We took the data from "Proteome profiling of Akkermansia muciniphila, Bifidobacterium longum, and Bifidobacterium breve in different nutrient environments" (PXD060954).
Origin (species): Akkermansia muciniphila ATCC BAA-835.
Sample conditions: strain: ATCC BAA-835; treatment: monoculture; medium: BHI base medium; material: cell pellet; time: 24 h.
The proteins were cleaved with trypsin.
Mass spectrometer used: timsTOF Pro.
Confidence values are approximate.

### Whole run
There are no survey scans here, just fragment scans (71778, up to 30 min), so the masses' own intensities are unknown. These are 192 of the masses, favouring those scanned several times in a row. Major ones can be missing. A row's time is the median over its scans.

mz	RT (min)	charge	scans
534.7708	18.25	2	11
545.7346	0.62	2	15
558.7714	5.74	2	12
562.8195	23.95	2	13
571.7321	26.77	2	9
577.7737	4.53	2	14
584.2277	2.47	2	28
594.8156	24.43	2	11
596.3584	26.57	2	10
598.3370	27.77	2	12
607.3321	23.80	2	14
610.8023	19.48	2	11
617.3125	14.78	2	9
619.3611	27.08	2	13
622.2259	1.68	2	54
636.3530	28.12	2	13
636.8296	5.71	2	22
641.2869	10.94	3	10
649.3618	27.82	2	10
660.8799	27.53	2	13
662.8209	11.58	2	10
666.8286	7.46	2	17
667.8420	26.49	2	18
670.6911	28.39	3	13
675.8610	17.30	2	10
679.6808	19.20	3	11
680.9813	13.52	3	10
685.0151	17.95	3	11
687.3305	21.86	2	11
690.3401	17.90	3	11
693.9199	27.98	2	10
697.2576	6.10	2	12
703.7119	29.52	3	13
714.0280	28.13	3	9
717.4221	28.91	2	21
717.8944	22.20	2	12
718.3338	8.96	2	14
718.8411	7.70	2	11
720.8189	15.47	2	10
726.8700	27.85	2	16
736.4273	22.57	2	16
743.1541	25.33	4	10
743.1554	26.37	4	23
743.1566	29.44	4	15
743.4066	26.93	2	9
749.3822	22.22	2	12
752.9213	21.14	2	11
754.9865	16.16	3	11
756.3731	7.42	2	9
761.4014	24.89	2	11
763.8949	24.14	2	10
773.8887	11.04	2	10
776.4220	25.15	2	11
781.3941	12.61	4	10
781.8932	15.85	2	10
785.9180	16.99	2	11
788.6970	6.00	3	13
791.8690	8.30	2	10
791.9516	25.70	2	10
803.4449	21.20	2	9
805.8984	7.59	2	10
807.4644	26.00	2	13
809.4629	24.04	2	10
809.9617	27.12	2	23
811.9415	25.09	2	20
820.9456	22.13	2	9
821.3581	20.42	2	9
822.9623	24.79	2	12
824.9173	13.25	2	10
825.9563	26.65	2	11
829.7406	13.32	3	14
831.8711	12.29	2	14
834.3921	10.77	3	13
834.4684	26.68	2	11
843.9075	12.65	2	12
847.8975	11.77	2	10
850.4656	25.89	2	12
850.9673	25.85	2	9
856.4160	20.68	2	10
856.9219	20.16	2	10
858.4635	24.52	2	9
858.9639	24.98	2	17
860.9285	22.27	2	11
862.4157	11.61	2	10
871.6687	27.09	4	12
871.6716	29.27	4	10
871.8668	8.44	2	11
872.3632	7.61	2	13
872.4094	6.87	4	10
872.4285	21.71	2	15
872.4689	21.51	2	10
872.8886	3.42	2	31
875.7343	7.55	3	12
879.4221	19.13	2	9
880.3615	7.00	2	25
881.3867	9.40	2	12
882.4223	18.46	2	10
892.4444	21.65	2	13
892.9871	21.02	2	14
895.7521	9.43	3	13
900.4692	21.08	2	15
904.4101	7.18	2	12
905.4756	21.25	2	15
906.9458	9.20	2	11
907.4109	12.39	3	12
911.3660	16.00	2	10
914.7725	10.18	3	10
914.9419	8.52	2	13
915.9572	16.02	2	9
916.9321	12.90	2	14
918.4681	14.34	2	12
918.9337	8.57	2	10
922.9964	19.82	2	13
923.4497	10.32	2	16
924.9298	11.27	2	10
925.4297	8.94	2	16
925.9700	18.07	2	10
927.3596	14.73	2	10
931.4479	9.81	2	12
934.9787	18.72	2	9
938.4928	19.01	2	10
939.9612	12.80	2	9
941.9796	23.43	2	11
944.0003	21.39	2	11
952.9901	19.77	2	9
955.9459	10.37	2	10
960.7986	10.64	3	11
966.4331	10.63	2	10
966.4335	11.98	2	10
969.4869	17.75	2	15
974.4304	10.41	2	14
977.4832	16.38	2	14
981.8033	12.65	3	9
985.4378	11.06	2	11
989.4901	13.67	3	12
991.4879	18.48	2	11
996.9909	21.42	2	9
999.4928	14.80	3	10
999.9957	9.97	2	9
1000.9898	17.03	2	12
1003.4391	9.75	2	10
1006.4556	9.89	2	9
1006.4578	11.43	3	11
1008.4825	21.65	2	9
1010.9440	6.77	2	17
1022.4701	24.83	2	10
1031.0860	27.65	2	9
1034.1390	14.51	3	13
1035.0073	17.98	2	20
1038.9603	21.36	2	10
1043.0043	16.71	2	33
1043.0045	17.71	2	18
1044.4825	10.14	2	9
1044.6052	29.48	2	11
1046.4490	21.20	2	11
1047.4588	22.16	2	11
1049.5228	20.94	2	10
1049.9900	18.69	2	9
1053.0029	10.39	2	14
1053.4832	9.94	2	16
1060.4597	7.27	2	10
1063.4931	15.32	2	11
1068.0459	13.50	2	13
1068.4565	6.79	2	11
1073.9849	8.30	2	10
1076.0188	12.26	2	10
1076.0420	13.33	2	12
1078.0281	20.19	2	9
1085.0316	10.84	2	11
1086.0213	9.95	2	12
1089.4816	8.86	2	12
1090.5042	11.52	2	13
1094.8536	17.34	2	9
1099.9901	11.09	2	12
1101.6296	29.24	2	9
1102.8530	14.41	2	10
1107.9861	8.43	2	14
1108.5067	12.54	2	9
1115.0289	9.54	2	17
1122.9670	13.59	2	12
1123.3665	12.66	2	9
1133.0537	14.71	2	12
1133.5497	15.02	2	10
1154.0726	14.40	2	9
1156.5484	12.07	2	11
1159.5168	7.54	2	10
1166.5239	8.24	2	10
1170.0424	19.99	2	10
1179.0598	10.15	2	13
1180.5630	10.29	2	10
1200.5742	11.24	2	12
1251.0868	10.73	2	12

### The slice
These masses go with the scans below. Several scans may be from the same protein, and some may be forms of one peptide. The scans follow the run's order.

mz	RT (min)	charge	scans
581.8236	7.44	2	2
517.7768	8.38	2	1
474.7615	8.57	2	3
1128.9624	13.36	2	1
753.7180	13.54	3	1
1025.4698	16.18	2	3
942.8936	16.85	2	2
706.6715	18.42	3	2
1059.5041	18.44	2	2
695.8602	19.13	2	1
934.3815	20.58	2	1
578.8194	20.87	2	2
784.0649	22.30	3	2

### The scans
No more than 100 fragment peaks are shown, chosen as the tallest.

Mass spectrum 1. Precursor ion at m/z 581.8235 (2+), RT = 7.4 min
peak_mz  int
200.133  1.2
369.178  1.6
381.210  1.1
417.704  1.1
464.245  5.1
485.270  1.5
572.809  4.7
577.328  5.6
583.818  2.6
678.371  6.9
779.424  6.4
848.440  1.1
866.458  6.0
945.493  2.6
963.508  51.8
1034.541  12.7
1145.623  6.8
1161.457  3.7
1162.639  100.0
Explained peaks:
464.245 → y4
577.328 → y5
678.371 → y6
779.424 → y7
866.458 → y8
963.508 → y9
1034.541 → y10
485.270 → b5
381.210 → y7-H2O++
848.440 → y8-H2O
945.493 → y9-H2O
1162.639 → precursor
Rank 1: KAPSTTITTSR
Posterior probability: 0.99
Protein: Uncharacterized protein (Amuc_1910, B2UNK8)

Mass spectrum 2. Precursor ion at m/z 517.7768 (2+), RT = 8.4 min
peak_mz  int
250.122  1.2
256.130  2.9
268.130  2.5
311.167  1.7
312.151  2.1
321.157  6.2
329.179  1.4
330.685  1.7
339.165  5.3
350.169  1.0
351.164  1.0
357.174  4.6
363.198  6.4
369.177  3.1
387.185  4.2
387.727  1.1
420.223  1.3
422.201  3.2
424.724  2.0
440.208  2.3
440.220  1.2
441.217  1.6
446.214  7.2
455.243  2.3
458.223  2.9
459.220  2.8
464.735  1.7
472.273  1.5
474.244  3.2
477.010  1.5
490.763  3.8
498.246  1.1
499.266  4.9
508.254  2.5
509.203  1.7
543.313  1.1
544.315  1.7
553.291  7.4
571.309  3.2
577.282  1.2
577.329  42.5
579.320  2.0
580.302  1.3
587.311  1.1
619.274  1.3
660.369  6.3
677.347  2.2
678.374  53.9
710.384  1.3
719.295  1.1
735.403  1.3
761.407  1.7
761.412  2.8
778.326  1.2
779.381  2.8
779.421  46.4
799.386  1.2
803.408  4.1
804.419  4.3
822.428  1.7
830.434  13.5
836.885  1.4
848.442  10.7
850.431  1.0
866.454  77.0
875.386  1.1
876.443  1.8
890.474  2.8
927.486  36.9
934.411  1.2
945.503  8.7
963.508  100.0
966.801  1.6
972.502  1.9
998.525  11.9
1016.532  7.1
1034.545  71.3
Compared with scan 1, the neutral mass is about 128.09 Da lighter. Recurring here: scan 1's y5, y6, y7, y8 and y9. Shifted by that mass: that scan's b5 to 357.174 (b4 here).
Explained peaks:
363.198 → y3
577.329 → y5
678.374 → y6
779.421 → y7
866.454 → y8
963.508 → y9
256.130 → b3
357.174 → b4
458.223 → b5
571.309 → b6
660.369 → y6-H2O
330.685 → y6-H2O++
761.412 → y7-H2O
848.442 → y8-H2O
424.724 → y8-H2O++
945.503 → y9-H2O
339.165 → b4-H2O
440.208 → b5-H2O
553.291 → b6-H2O
329.179 → a4
543.313 → a6
1034.545 → precursor
387.185 → PSTT internal
Rank 1: APSTTITTSR
Posterior probability: 0.99
Protein: Uncharacterized protein (Amuc_1910, B2UNK8)

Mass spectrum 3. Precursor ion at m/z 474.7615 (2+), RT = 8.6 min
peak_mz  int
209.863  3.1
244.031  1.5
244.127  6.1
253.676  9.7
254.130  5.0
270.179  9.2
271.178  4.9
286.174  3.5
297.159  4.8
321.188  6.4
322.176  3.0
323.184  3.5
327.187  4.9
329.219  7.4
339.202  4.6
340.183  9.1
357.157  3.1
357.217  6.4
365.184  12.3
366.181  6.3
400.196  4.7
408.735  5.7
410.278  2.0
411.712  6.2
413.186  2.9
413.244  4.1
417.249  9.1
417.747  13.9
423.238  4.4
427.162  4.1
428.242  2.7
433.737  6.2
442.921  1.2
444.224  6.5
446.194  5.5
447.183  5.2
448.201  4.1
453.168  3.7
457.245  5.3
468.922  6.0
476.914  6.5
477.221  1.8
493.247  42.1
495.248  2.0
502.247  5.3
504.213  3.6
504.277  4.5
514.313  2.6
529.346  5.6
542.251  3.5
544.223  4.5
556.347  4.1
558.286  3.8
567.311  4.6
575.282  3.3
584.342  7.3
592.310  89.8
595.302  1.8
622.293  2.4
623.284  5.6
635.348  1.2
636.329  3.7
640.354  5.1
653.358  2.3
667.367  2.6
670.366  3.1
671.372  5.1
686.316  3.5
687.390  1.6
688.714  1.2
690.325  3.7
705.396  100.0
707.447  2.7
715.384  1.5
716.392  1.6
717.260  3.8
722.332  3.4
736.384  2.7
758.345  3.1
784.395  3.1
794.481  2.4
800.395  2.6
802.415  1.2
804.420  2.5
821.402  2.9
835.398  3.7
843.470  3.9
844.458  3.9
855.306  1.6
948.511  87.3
Explained peaks:
365.184 → y3
493.247 → y4
592.310 → y5
705.396 → y6
417.249 → y7++
244.127 → b2
357.217 → b3
584.342 → b5
671.372 → b6
802.415 → b7
575.282 → y5-NH3
687.390 → y6-H2O
408.735 → y7-NH3++
339.202 → b3-H2O
340.183 → b3-NH3
567.311 → b5-NH3
653.358 → b6-H2O
327.187 → b6-H2O++
784.395 → b7-H2O
329.219 → a3
556.347 → a5
Rank 1: DKLVQSMK
Posterior probability: 0.99
Protein: Uncharacterized protein (Amuc_1910, B2UNK8)

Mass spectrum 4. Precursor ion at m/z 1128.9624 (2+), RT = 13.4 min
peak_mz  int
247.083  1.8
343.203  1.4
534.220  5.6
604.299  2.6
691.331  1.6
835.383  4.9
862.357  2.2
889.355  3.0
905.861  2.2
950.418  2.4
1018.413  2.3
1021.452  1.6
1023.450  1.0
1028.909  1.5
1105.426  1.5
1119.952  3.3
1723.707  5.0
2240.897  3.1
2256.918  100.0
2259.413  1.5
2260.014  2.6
Explained peaks:
343.203 → y3
604.299 → y6
691.331 → y7
835.383 → y9
950.418 → y10
1021.452 → y11
1723.707 → y17
862.357 → y17++
905.861 → y18++
1028.909 → y20++
534.220 → b5
889.355 → b8
1018.413 → b9
1105.426 → b10
1119.952 → precursor-H2O++
2256.918 → precursor
Rank 1: SLMDSPEEESMADGSSSSSAPR
Posterior probability: 0.99
Protein: Uncharacterized protein (Amuc_1910, B2UNK8)

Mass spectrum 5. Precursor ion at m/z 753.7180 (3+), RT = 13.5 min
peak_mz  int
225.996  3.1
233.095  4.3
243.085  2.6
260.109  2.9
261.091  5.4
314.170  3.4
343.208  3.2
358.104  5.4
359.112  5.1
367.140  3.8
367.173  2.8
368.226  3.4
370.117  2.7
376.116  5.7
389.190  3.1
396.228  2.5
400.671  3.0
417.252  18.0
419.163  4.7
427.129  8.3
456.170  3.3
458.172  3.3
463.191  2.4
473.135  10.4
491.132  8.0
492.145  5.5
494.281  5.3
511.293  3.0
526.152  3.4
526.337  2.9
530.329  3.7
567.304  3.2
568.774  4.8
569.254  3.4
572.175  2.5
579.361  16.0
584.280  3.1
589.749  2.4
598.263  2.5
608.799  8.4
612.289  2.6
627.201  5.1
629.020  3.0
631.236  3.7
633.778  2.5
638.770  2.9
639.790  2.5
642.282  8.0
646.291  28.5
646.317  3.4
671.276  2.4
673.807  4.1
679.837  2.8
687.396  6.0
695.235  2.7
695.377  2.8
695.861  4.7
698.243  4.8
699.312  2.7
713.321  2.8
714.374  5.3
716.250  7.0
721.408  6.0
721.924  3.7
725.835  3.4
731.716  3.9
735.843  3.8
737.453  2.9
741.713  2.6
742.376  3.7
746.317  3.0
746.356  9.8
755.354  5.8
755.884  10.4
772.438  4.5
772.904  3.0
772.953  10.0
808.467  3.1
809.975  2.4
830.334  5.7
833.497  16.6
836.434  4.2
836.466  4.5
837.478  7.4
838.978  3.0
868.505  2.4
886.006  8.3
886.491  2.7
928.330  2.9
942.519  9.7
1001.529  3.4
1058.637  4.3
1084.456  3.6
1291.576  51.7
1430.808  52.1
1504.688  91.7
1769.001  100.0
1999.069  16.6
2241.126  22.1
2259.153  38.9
Explained peaks:
343.208 → y3
511.293 → y5
833.497 → y8
417.252 → y8++
1058.637 → y10
579.361 → y11++
687.396 → y13++
1430.808 → y14
1769.001 → y18
942.519 → y19++
1999.069 → y20
261.091 → b2
376.116 → b3
716.250 → b7
358.104 → b3-H2O
473.135 → b4-H2O
627.201 → b6-H2O
698.243 → b7-H2O
233.095 → a2
Rank 1: EMDDPGAIGTDVPKPPKPAPAR
Posterior probability: 0.99
Protein: Uncharacterized protein (Amuc_1910, B2UNK8)

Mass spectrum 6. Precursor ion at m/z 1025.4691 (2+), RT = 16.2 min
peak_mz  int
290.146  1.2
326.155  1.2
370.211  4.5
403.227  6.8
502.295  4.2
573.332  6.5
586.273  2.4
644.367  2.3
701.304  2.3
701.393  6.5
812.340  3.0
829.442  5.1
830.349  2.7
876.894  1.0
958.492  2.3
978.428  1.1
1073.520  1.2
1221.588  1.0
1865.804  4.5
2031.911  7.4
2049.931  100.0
Explained peaks:
290.146 → y2
403.227 → y3
502.295 → y4
573.332 → y5
644.367 → y6
701.393 → y7
829.442 → y8
958.492 → y9
1073.520 → y10
1865.804 → y17
370.211 → b4
586.273 → b6
701.304 → b7
830.349 → b8
812.340 → b8-H2O
2049.931 → precursor
Rank 1: IANASEDEFDEQGAAVLDR
Posterior probability: 0.99
Protein: Uncharacterized protein (Amuc_1910, B2UNK8)

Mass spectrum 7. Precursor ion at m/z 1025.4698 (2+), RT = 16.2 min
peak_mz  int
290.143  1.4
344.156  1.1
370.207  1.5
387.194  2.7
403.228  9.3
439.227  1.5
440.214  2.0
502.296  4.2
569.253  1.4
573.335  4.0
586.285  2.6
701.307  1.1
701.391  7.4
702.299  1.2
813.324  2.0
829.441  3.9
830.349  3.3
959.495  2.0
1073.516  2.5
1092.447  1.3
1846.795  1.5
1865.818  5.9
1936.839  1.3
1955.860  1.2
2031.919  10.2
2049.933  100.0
Same precursor as scan 6 and at about the same time. The peaks in common include scan 6's y2, y3, y4, y5, y7, y8, y10 and y17.
Explained peaks:
290.143 → y2
403.228 → y3
502.296 → y4
573.335 → y5
701.391 → y7
829.441 → y8
1073.516 → y10
1865.818 → y17
1936.839 → y18
370.207 → b4
586.285 → b6
701.307 → b7
830.349 → b8
1092.447 → b10
439.227 → b5-H2O
440.214 → b5-NH3
569.253 → b6-NH3
813.324 → b8-NH3
2049.933 → precursor
344.156 → ANAS internal
Rank 1: IANASEDEFDEQGAAVLDR
Posterior probability: 0.99
Protein: Uncharacterized protein (Amuc_1910, B2UNK8)

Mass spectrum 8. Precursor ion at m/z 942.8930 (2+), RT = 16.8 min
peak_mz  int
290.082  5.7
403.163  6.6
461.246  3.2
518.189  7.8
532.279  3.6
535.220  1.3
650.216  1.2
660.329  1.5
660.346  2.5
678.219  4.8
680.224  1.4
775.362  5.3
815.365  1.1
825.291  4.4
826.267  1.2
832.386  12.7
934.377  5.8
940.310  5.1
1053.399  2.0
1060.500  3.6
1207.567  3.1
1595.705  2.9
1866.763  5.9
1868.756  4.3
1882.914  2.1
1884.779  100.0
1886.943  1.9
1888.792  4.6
Explained peaks:
461.246 → y4
532.279 → y5
660.346 → y6
775.362 → y7
832.386 → y8
1060.500 → y10
1207.567 → y11
1595.705 → y14
290.082 → b2
403.163 → b3
518.189 → b4
678.219 → b5
825.291 → b6
940.310 → b7
1053.399 → b8
815.365 → y8-NH3
934.377 → precursor-NH3++
1884.779 → precursor
Rank 1: C[+57.0215]ELDC[+57.0215]FDLGDQANATR
Posterior probability: 0.99
Protein: Uncharacterized protein (Amuc_1910, B2UNK8)

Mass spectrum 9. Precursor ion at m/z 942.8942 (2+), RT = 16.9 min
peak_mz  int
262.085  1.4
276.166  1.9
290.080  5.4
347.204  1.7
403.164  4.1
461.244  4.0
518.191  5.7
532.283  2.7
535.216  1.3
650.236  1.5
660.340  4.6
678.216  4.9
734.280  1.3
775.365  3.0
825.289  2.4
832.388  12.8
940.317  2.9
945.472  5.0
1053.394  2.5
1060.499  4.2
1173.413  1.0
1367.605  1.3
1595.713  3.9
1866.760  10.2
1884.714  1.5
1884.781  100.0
The same precursor as scan 8 and at about the same time. The peaks in common include that scan's b8, y4, y5, y6, y7, y8, y10 and y14.
Explained peaks:
276.166 → y2
347.204 → y3
461.244 → y4
532.283 → y5
660.340 → y6
775.365 → y7
832.388 → y8
945.472 → y9
1060.499 → y10
1367.605 → y12
1595.713 → y14
290.080 → b2
403.164 → b3
518.191 → b4
678.216 → b5
825.289 → b6
940.317 → b7
1053.394 → b8
262.085 → a2
1884.781 → precursor
Rank 1: C[+57.0215]ELDC[+57.0215]FDLGDQANATR
Posterior probability: 0.99
Protein: Uncharacterized protein (Amuc_1910, B2UNK8)

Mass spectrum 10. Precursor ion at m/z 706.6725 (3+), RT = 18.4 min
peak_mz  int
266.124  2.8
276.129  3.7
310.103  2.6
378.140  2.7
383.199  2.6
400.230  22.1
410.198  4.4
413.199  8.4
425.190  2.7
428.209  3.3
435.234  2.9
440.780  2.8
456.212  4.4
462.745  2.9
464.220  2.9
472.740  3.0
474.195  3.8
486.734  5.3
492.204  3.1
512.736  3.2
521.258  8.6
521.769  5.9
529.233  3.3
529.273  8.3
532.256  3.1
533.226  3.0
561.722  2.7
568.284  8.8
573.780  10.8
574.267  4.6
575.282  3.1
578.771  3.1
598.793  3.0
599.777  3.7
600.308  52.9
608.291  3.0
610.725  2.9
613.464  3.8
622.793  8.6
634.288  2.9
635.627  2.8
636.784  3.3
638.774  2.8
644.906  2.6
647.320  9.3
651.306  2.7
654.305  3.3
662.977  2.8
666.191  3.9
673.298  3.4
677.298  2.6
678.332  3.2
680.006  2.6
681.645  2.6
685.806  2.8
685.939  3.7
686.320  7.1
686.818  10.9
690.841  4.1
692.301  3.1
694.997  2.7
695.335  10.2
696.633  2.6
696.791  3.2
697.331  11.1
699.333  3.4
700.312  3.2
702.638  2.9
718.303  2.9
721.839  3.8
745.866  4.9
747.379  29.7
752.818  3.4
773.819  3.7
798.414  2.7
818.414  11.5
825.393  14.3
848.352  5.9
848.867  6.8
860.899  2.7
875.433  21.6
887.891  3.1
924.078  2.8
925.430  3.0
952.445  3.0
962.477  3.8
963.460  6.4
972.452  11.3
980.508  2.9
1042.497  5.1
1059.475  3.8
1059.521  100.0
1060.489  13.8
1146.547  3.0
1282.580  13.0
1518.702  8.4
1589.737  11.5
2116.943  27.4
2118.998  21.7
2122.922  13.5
Explained peaks:
400.230 → y4
529.273 → y5
600.308 → y6
747.379 → y7
818.414 → y8
875.433 → y9
962.477 → y10
1059.521 → y11
1146.547 → y12
573.780 → y12++
647.320 → y13++
568.284 → b5
697.331 → b6
825.393 → b7
413.199 → b7++
972.452 → b8
486.734 → b8++
578.771 → b10++
686.320 → b13++
1518.702 → b14
1589.737 → b15
383.199 → y4-NH3
1042.497 → y11-NH3
521.258 → y11-H2O++
1282.580 → b12-H2O
492.204 → EQFS internal
686.818 → b13++ M+1
Rank 1: MHSVIEQFSPSGAFAEPAGR
Posterior probability: 0.99
Protein: Phospho-N-acetylmuramoyl-pentapeptide-transferase (mraY, B2UPL5)

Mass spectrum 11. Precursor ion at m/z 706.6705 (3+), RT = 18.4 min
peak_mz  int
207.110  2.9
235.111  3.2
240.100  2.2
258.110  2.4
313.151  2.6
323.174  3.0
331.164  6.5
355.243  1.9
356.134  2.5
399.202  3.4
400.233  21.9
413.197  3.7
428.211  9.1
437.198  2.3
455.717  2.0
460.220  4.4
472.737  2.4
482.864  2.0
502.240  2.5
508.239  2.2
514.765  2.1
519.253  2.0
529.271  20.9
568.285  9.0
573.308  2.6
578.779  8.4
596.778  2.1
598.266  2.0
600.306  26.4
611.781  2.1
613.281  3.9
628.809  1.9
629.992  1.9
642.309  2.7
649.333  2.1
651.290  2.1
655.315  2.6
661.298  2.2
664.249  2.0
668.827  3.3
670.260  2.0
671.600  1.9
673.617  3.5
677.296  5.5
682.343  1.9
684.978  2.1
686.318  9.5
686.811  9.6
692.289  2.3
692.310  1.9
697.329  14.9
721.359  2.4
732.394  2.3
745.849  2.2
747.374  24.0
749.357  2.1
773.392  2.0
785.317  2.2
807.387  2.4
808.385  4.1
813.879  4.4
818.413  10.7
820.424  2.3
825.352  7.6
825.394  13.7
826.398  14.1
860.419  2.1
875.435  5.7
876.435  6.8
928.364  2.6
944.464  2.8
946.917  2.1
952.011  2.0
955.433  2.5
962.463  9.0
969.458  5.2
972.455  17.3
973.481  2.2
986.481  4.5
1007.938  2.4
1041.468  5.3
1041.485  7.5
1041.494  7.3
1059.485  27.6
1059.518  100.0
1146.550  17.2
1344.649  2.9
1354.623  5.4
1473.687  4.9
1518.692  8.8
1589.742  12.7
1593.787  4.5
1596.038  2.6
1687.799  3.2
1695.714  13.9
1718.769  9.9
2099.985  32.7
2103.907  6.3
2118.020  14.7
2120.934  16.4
The same precursor as scan 10 and at about the same time. Recurring here: scan 10's y5, y6, y7, y8, y9, y10, y11 and y12.
Explained peaks:
400.233 → y4
529.271 → y5
600.306 → y6
747.374 → y7
818.413 → y8
875.435 → y9
962.463 → y10
1059.518 → y11
1146.550 → y12
356.134 → b3
568.285 → b5
697.329 → b6
825.394 → b7
413.197 → b7++
972.455 → b8
1059.485 → b9
578.779 → b10++
686.318 → b13++
1518.692 → b14
1589.742 → b15
1718.769 → b16
944.464 → y10-H2O
472.737 → y10-H2O++
1041.494 → y11-H2O
437.198 → b4-H2O
807.387 → b7-H2O
955.433 → b8-NH3
1041.485 → b9-H2O
613.281 → b11-H2O++
313.151 → PSGA internal
460.220 → QFSP internal
826.398 → b7 M+1
Rank 1: MHSVIEQFSPSGAFAEPAGR
Posterior probability: 0.99
Protein: Phospho-N-acetylmuramoyl-pentapeptide-transferase (mraY, B2UPL5)

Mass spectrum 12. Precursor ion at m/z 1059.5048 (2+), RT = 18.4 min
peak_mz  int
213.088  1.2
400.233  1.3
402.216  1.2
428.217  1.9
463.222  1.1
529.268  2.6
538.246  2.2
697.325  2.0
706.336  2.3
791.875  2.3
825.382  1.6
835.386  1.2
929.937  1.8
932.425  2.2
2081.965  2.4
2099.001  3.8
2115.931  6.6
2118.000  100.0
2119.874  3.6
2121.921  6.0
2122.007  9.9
The same neutral mass as scan 10, in a different charge state and at about the same time. Shared peaks include scan 10's b6, b7, y4 and y5.
Explained peaks:
400.233 → y4
529.268 → y5
697.325 → b6
825.382 → b7
2118.000 → precursor
Rank 1: MHSVIEQFSPSGAFAEPAGR
Posterior probability: 0.60
Protein: Phospho-N-acetylmuramoyl-pentapeptide-transferase (mraY, B2UPL5), if the peptide is right

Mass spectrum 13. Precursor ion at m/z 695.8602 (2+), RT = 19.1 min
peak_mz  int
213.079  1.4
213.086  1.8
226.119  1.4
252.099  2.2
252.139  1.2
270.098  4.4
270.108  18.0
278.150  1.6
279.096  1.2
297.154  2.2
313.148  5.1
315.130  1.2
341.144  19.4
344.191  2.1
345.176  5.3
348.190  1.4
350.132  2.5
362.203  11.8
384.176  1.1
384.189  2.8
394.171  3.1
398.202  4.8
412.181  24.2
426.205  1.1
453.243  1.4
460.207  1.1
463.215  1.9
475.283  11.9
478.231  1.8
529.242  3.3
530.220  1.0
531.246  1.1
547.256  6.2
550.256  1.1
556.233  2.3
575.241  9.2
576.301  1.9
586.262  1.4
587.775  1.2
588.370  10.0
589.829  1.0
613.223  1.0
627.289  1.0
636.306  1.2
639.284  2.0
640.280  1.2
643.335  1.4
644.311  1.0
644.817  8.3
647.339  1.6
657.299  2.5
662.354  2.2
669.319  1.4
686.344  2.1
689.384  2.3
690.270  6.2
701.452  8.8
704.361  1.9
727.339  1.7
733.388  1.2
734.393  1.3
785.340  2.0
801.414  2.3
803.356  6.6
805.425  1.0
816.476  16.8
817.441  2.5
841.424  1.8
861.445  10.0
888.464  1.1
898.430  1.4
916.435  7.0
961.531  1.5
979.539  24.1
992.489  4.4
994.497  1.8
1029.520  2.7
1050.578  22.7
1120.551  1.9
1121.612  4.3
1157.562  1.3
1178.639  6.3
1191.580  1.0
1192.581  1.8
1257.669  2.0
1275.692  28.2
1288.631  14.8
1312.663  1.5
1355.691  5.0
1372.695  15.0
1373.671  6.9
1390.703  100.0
Explained peaks:
362.203 → y3
475.283 → y4
588.370 → y5
701.452 → y6
816.476 → y7
979.539 → y8
1050.578 → y9
1121.612 → y10
1178.639 → y11
589.829 → y11++
1275.692 → y12
213.086 → b2
270.108 → b3
341.144 → b4
412.181 → b5
575.241 → b6
690.270 → b7
803.356 → b8
916.435 → b9
1029.520 → b10
1157.562 → b11
344.191 → y3-H2O
345.176 → y3-NH3
961.531 → y8-H2O
1257.669 → y12-H2O
252.099 → b3-H2O
394.171 → b5-H2O
785.340 → b8-H2O
898.430 → b9-H2O
313.148 → a4
384.189 → a5
226.119 → PGA internal
279.096 → YD internal
297.154 → PGAA internal
350.132 → AYD internal
463.215 → AYDL internal
Rank 1: DPGAAYDLLIQSK
Posterior probability: 0.99
Protein: Uncharacterized protein (Amuc_1910, B2UNK8)
Probable co-eluting peptide: TPAQMGAALAEAMK (2+, m/z 695.34): y2 278.150, b4 398.202, y4 478.231, b5 529.242, b6 586.262, b7 657.299, y6 662.354, y7 733.388, b9 841.424, y9 861.445, y10 992.489, y11 1120.551, y12 1191.580, y13 1288.631

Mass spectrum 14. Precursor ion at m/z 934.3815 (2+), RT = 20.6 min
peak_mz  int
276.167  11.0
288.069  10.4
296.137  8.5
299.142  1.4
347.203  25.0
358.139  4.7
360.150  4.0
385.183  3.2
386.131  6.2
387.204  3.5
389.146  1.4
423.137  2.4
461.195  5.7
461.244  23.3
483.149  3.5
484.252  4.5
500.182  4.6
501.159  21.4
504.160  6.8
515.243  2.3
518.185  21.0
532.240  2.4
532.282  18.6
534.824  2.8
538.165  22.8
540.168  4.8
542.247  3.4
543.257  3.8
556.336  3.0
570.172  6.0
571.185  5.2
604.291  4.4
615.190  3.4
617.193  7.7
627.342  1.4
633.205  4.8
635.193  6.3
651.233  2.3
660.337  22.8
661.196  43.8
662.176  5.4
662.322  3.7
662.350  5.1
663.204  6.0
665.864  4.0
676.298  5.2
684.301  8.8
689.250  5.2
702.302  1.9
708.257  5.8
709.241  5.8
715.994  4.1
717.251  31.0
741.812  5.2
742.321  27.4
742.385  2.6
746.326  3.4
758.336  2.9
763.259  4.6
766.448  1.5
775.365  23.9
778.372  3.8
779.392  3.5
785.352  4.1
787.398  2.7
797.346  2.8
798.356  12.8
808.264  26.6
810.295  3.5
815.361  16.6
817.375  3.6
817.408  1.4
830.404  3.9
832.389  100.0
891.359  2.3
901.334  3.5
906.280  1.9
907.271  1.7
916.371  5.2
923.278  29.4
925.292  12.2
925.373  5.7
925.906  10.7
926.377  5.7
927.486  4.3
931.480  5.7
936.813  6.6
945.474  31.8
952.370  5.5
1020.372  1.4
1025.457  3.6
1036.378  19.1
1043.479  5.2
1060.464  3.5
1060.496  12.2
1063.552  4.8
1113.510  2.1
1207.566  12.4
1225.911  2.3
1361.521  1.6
Relative to scan 8, this peptide measures about 17.02 Da lighter. Recurring here: scan 8's y4, y5, y6, y7, y8, y10 and y11. Shifted by that mass: scan 8's b3 to 386.131, b4 to 501.159, b5 to 661.196, b6 to 808.264, b7 to 923.278.
Explained peaks:
276.167 → y2
347.203 → y3
461.244 → y4
532.282 → y5
660.337 → y6
775.365 → y7
832.389 → y8
945.474 → y9
1060.496 → y10
1207.566 → y11
604.291 → y11++
684.301 → y12++
741.812 → y13++
798.356 → y14++
386.131 → b3
501.159 → b4
661.196 → b5
808.264 → b6
923.278 → b7
1036.378 → b8
758.336 → y7-NH3
815.361 → y8-NH3
1043.479 → y10-NH3
483.149 → b4-H2O
358.139 → a3
925.373 → precursor-H2O++
385.183 → QANA internal
389.146 → LDC[+57.0215] internal
Rank 1: C[+39.9949]ELDC[+57.0215]FDLGDQANATR
Posterior probability: 0.70
Protein: Uncharacterized protein (Amuc_1910, B2UNK8), if the peptide is right

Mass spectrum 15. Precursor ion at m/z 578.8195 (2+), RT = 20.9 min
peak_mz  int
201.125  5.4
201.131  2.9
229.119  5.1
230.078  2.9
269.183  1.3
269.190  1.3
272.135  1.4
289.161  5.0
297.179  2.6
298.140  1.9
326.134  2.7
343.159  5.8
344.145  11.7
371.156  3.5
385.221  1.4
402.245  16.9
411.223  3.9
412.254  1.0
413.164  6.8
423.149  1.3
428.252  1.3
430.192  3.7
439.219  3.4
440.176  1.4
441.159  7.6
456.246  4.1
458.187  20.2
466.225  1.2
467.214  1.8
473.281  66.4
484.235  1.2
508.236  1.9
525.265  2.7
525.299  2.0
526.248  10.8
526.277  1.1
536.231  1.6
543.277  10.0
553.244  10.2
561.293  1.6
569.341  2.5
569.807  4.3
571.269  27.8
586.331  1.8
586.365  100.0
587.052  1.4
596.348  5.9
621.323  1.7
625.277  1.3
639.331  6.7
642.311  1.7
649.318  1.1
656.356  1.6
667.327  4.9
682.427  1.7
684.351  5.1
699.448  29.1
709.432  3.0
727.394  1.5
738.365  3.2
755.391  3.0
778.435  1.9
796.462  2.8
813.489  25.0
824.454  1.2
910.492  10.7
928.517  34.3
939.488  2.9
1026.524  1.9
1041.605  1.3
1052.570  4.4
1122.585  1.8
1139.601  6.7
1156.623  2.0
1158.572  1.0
Explained peaks:
289.161 → y2
402.245 → y3
473.281 → y4
586.365 → y5
699.448 → y6
813.489 → y7
928.517 → y8
1041.605 → y9
229.119 → b2
344.145 → b3
458.187 → b4
571.269 → b5
684.351 → b6
755.391 → b7
272.135 → y2-NH3
385.221 → y3-NH3
569.341 → y5-NH3
682.427 → y6-NH3
796.462 → y7-NH3
456.246 → y8-NH3++
326.134 → b3-H2O
440.176 → b4-H2O
441.159 → b4-NH3
667.327 → b6-NH3
738.365 → b7-NH3
201.125 → a2
430.192 → a4
543.277 → a5
656.356 → a6
727.394 → a7
569.807 → precursor-H2O++
1156.623 → precursor
230.078 → DN internal
343.159 → LDN internal
412.254 → NLLA internal
Rank 1: DLDNLLALNR
Posterior probability: 0.99
Protein: Uncharacterized protein (Amuc_1910, B2UNK8)

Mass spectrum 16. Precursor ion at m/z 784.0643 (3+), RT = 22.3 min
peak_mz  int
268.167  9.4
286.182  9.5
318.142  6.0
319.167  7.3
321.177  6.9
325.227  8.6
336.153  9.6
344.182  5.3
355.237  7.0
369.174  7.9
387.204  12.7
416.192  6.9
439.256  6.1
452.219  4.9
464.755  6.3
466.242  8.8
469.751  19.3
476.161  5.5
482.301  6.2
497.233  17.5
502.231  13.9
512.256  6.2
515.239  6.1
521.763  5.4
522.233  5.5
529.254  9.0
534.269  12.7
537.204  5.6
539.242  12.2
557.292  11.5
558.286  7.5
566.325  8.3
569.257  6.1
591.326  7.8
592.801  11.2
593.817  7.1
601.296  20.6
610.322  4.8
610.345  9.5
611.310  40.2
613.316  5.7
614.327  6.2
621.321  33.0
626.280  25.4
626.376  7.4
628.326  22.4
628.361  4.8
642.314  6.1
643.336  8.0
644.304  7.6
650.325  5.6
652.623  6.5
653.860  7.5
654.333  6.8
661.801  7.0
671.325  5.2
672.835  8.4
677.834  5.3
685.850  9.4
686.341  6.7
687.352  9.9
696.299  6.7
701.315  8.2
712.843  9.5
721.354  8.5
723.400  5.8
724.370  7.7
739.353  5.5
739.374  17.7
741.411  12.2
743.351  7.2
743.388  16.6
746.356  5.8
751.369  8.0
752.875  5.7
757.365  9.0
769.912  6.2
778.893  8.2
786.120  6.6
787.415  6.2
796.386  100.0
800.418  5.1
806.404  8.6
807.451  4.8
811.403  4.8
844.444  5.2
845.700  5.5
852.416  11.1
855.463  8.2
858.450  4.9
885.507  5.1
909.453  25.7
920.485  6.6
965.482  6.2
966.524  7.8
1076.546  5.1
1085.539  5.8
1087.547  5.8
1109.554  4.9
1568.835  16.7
Explained peaks:
321.177 → y3
452.219 → y4
539.242 → y5
626.280 → y6
739.374 → y7
796.386 → y8
909.453 → y9
1109.554 → y11
529.254 → b5
628.326 → b6
741.411 → b7
855.463 → b8
1085.539 → b10
522.233 → y5-NH3
721.354 → y7-H2O
610.322 → b6-H2O
611.310 → b6-NH3
723.400 → b7-H2O
Rank 1: IAEQSVLNTEVGEALGISSMSSK
Posterior probability: 0.99
Protein: Uncharacterized protein (Amuc_1910, B2UNK8)
Probable co-eluting peptide: LIC[+57.0215]DVLTEGVFGSR (2+, m/z 783.40): b3 387.204, y4 466.242, b4 502.231, b5 601.296, y7 751.369, y8 852.416

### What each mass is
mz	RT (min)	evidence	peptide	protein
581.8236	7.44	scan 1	KAPSTTITTSR	Uncharacterized protein (B2UNK8)
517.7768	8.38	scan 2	APSTTITTSR	Uncharacterized protein (B2UNK8)
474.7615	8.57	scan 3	DKLVQSMK	Uncharacterized protein (B2UNK8)
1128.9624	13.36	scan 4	SLMDSPEEESMADGSSSSSAPR	Uncharacterized protein (B2UNK8)
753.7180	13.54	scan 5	EMDDPGAIGTDVPKPPKPAPAR	Uncharacterized protein (B2UNK8)
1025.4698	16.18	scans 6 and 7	IANASEDEFDEQGAAVLDR	Uncharacterized protein (B2UNK8)
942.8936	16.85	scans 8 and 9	C[+57.0215]ELDC[+57.0215]FDLGDQANATR	Uncharacterized protein (B2UNK8)
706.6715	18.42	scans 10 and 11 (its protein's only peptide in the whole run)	MHSVIEQFSPSGAFAEPAGR	mraY (rests on one peptide)
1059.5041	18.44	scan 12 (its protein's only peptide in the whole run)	MHSVIEQFSPSGAFAEPAGR (uncertain)	mraY, if the peptide is right (rests on one peptide)
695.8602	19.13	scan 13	DPGAAYDLLIQSK	Uncharacterized protein (B2UNK8)
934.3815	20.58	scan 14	C[+39.9949]ELDC[+57.0215]FDLGDQANATR (uncertain)	Uncharacterized protein (B2UNK8), if the peptide is right
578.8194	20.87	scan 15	DLDNLLALNR	Uncharacterized protein (B2UNK8)
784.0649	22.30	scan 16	IAEQSVLNTEVGEALGISSMSSK	Uncharacterized protein (B2UNK8)

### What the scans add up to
- Scans 1, 2, 3, 4, 5, 6, 7, 8, 9, 13, 15 and 16: 10 peptides of Uncharacterized protein (Amuc_1910, B2UNK8). These scans cover residues 35-44, 64-76, 201-223, 286-304, 309-324, 348-377 and 386-418 of its 426 residues. Scan 14 may belong here too.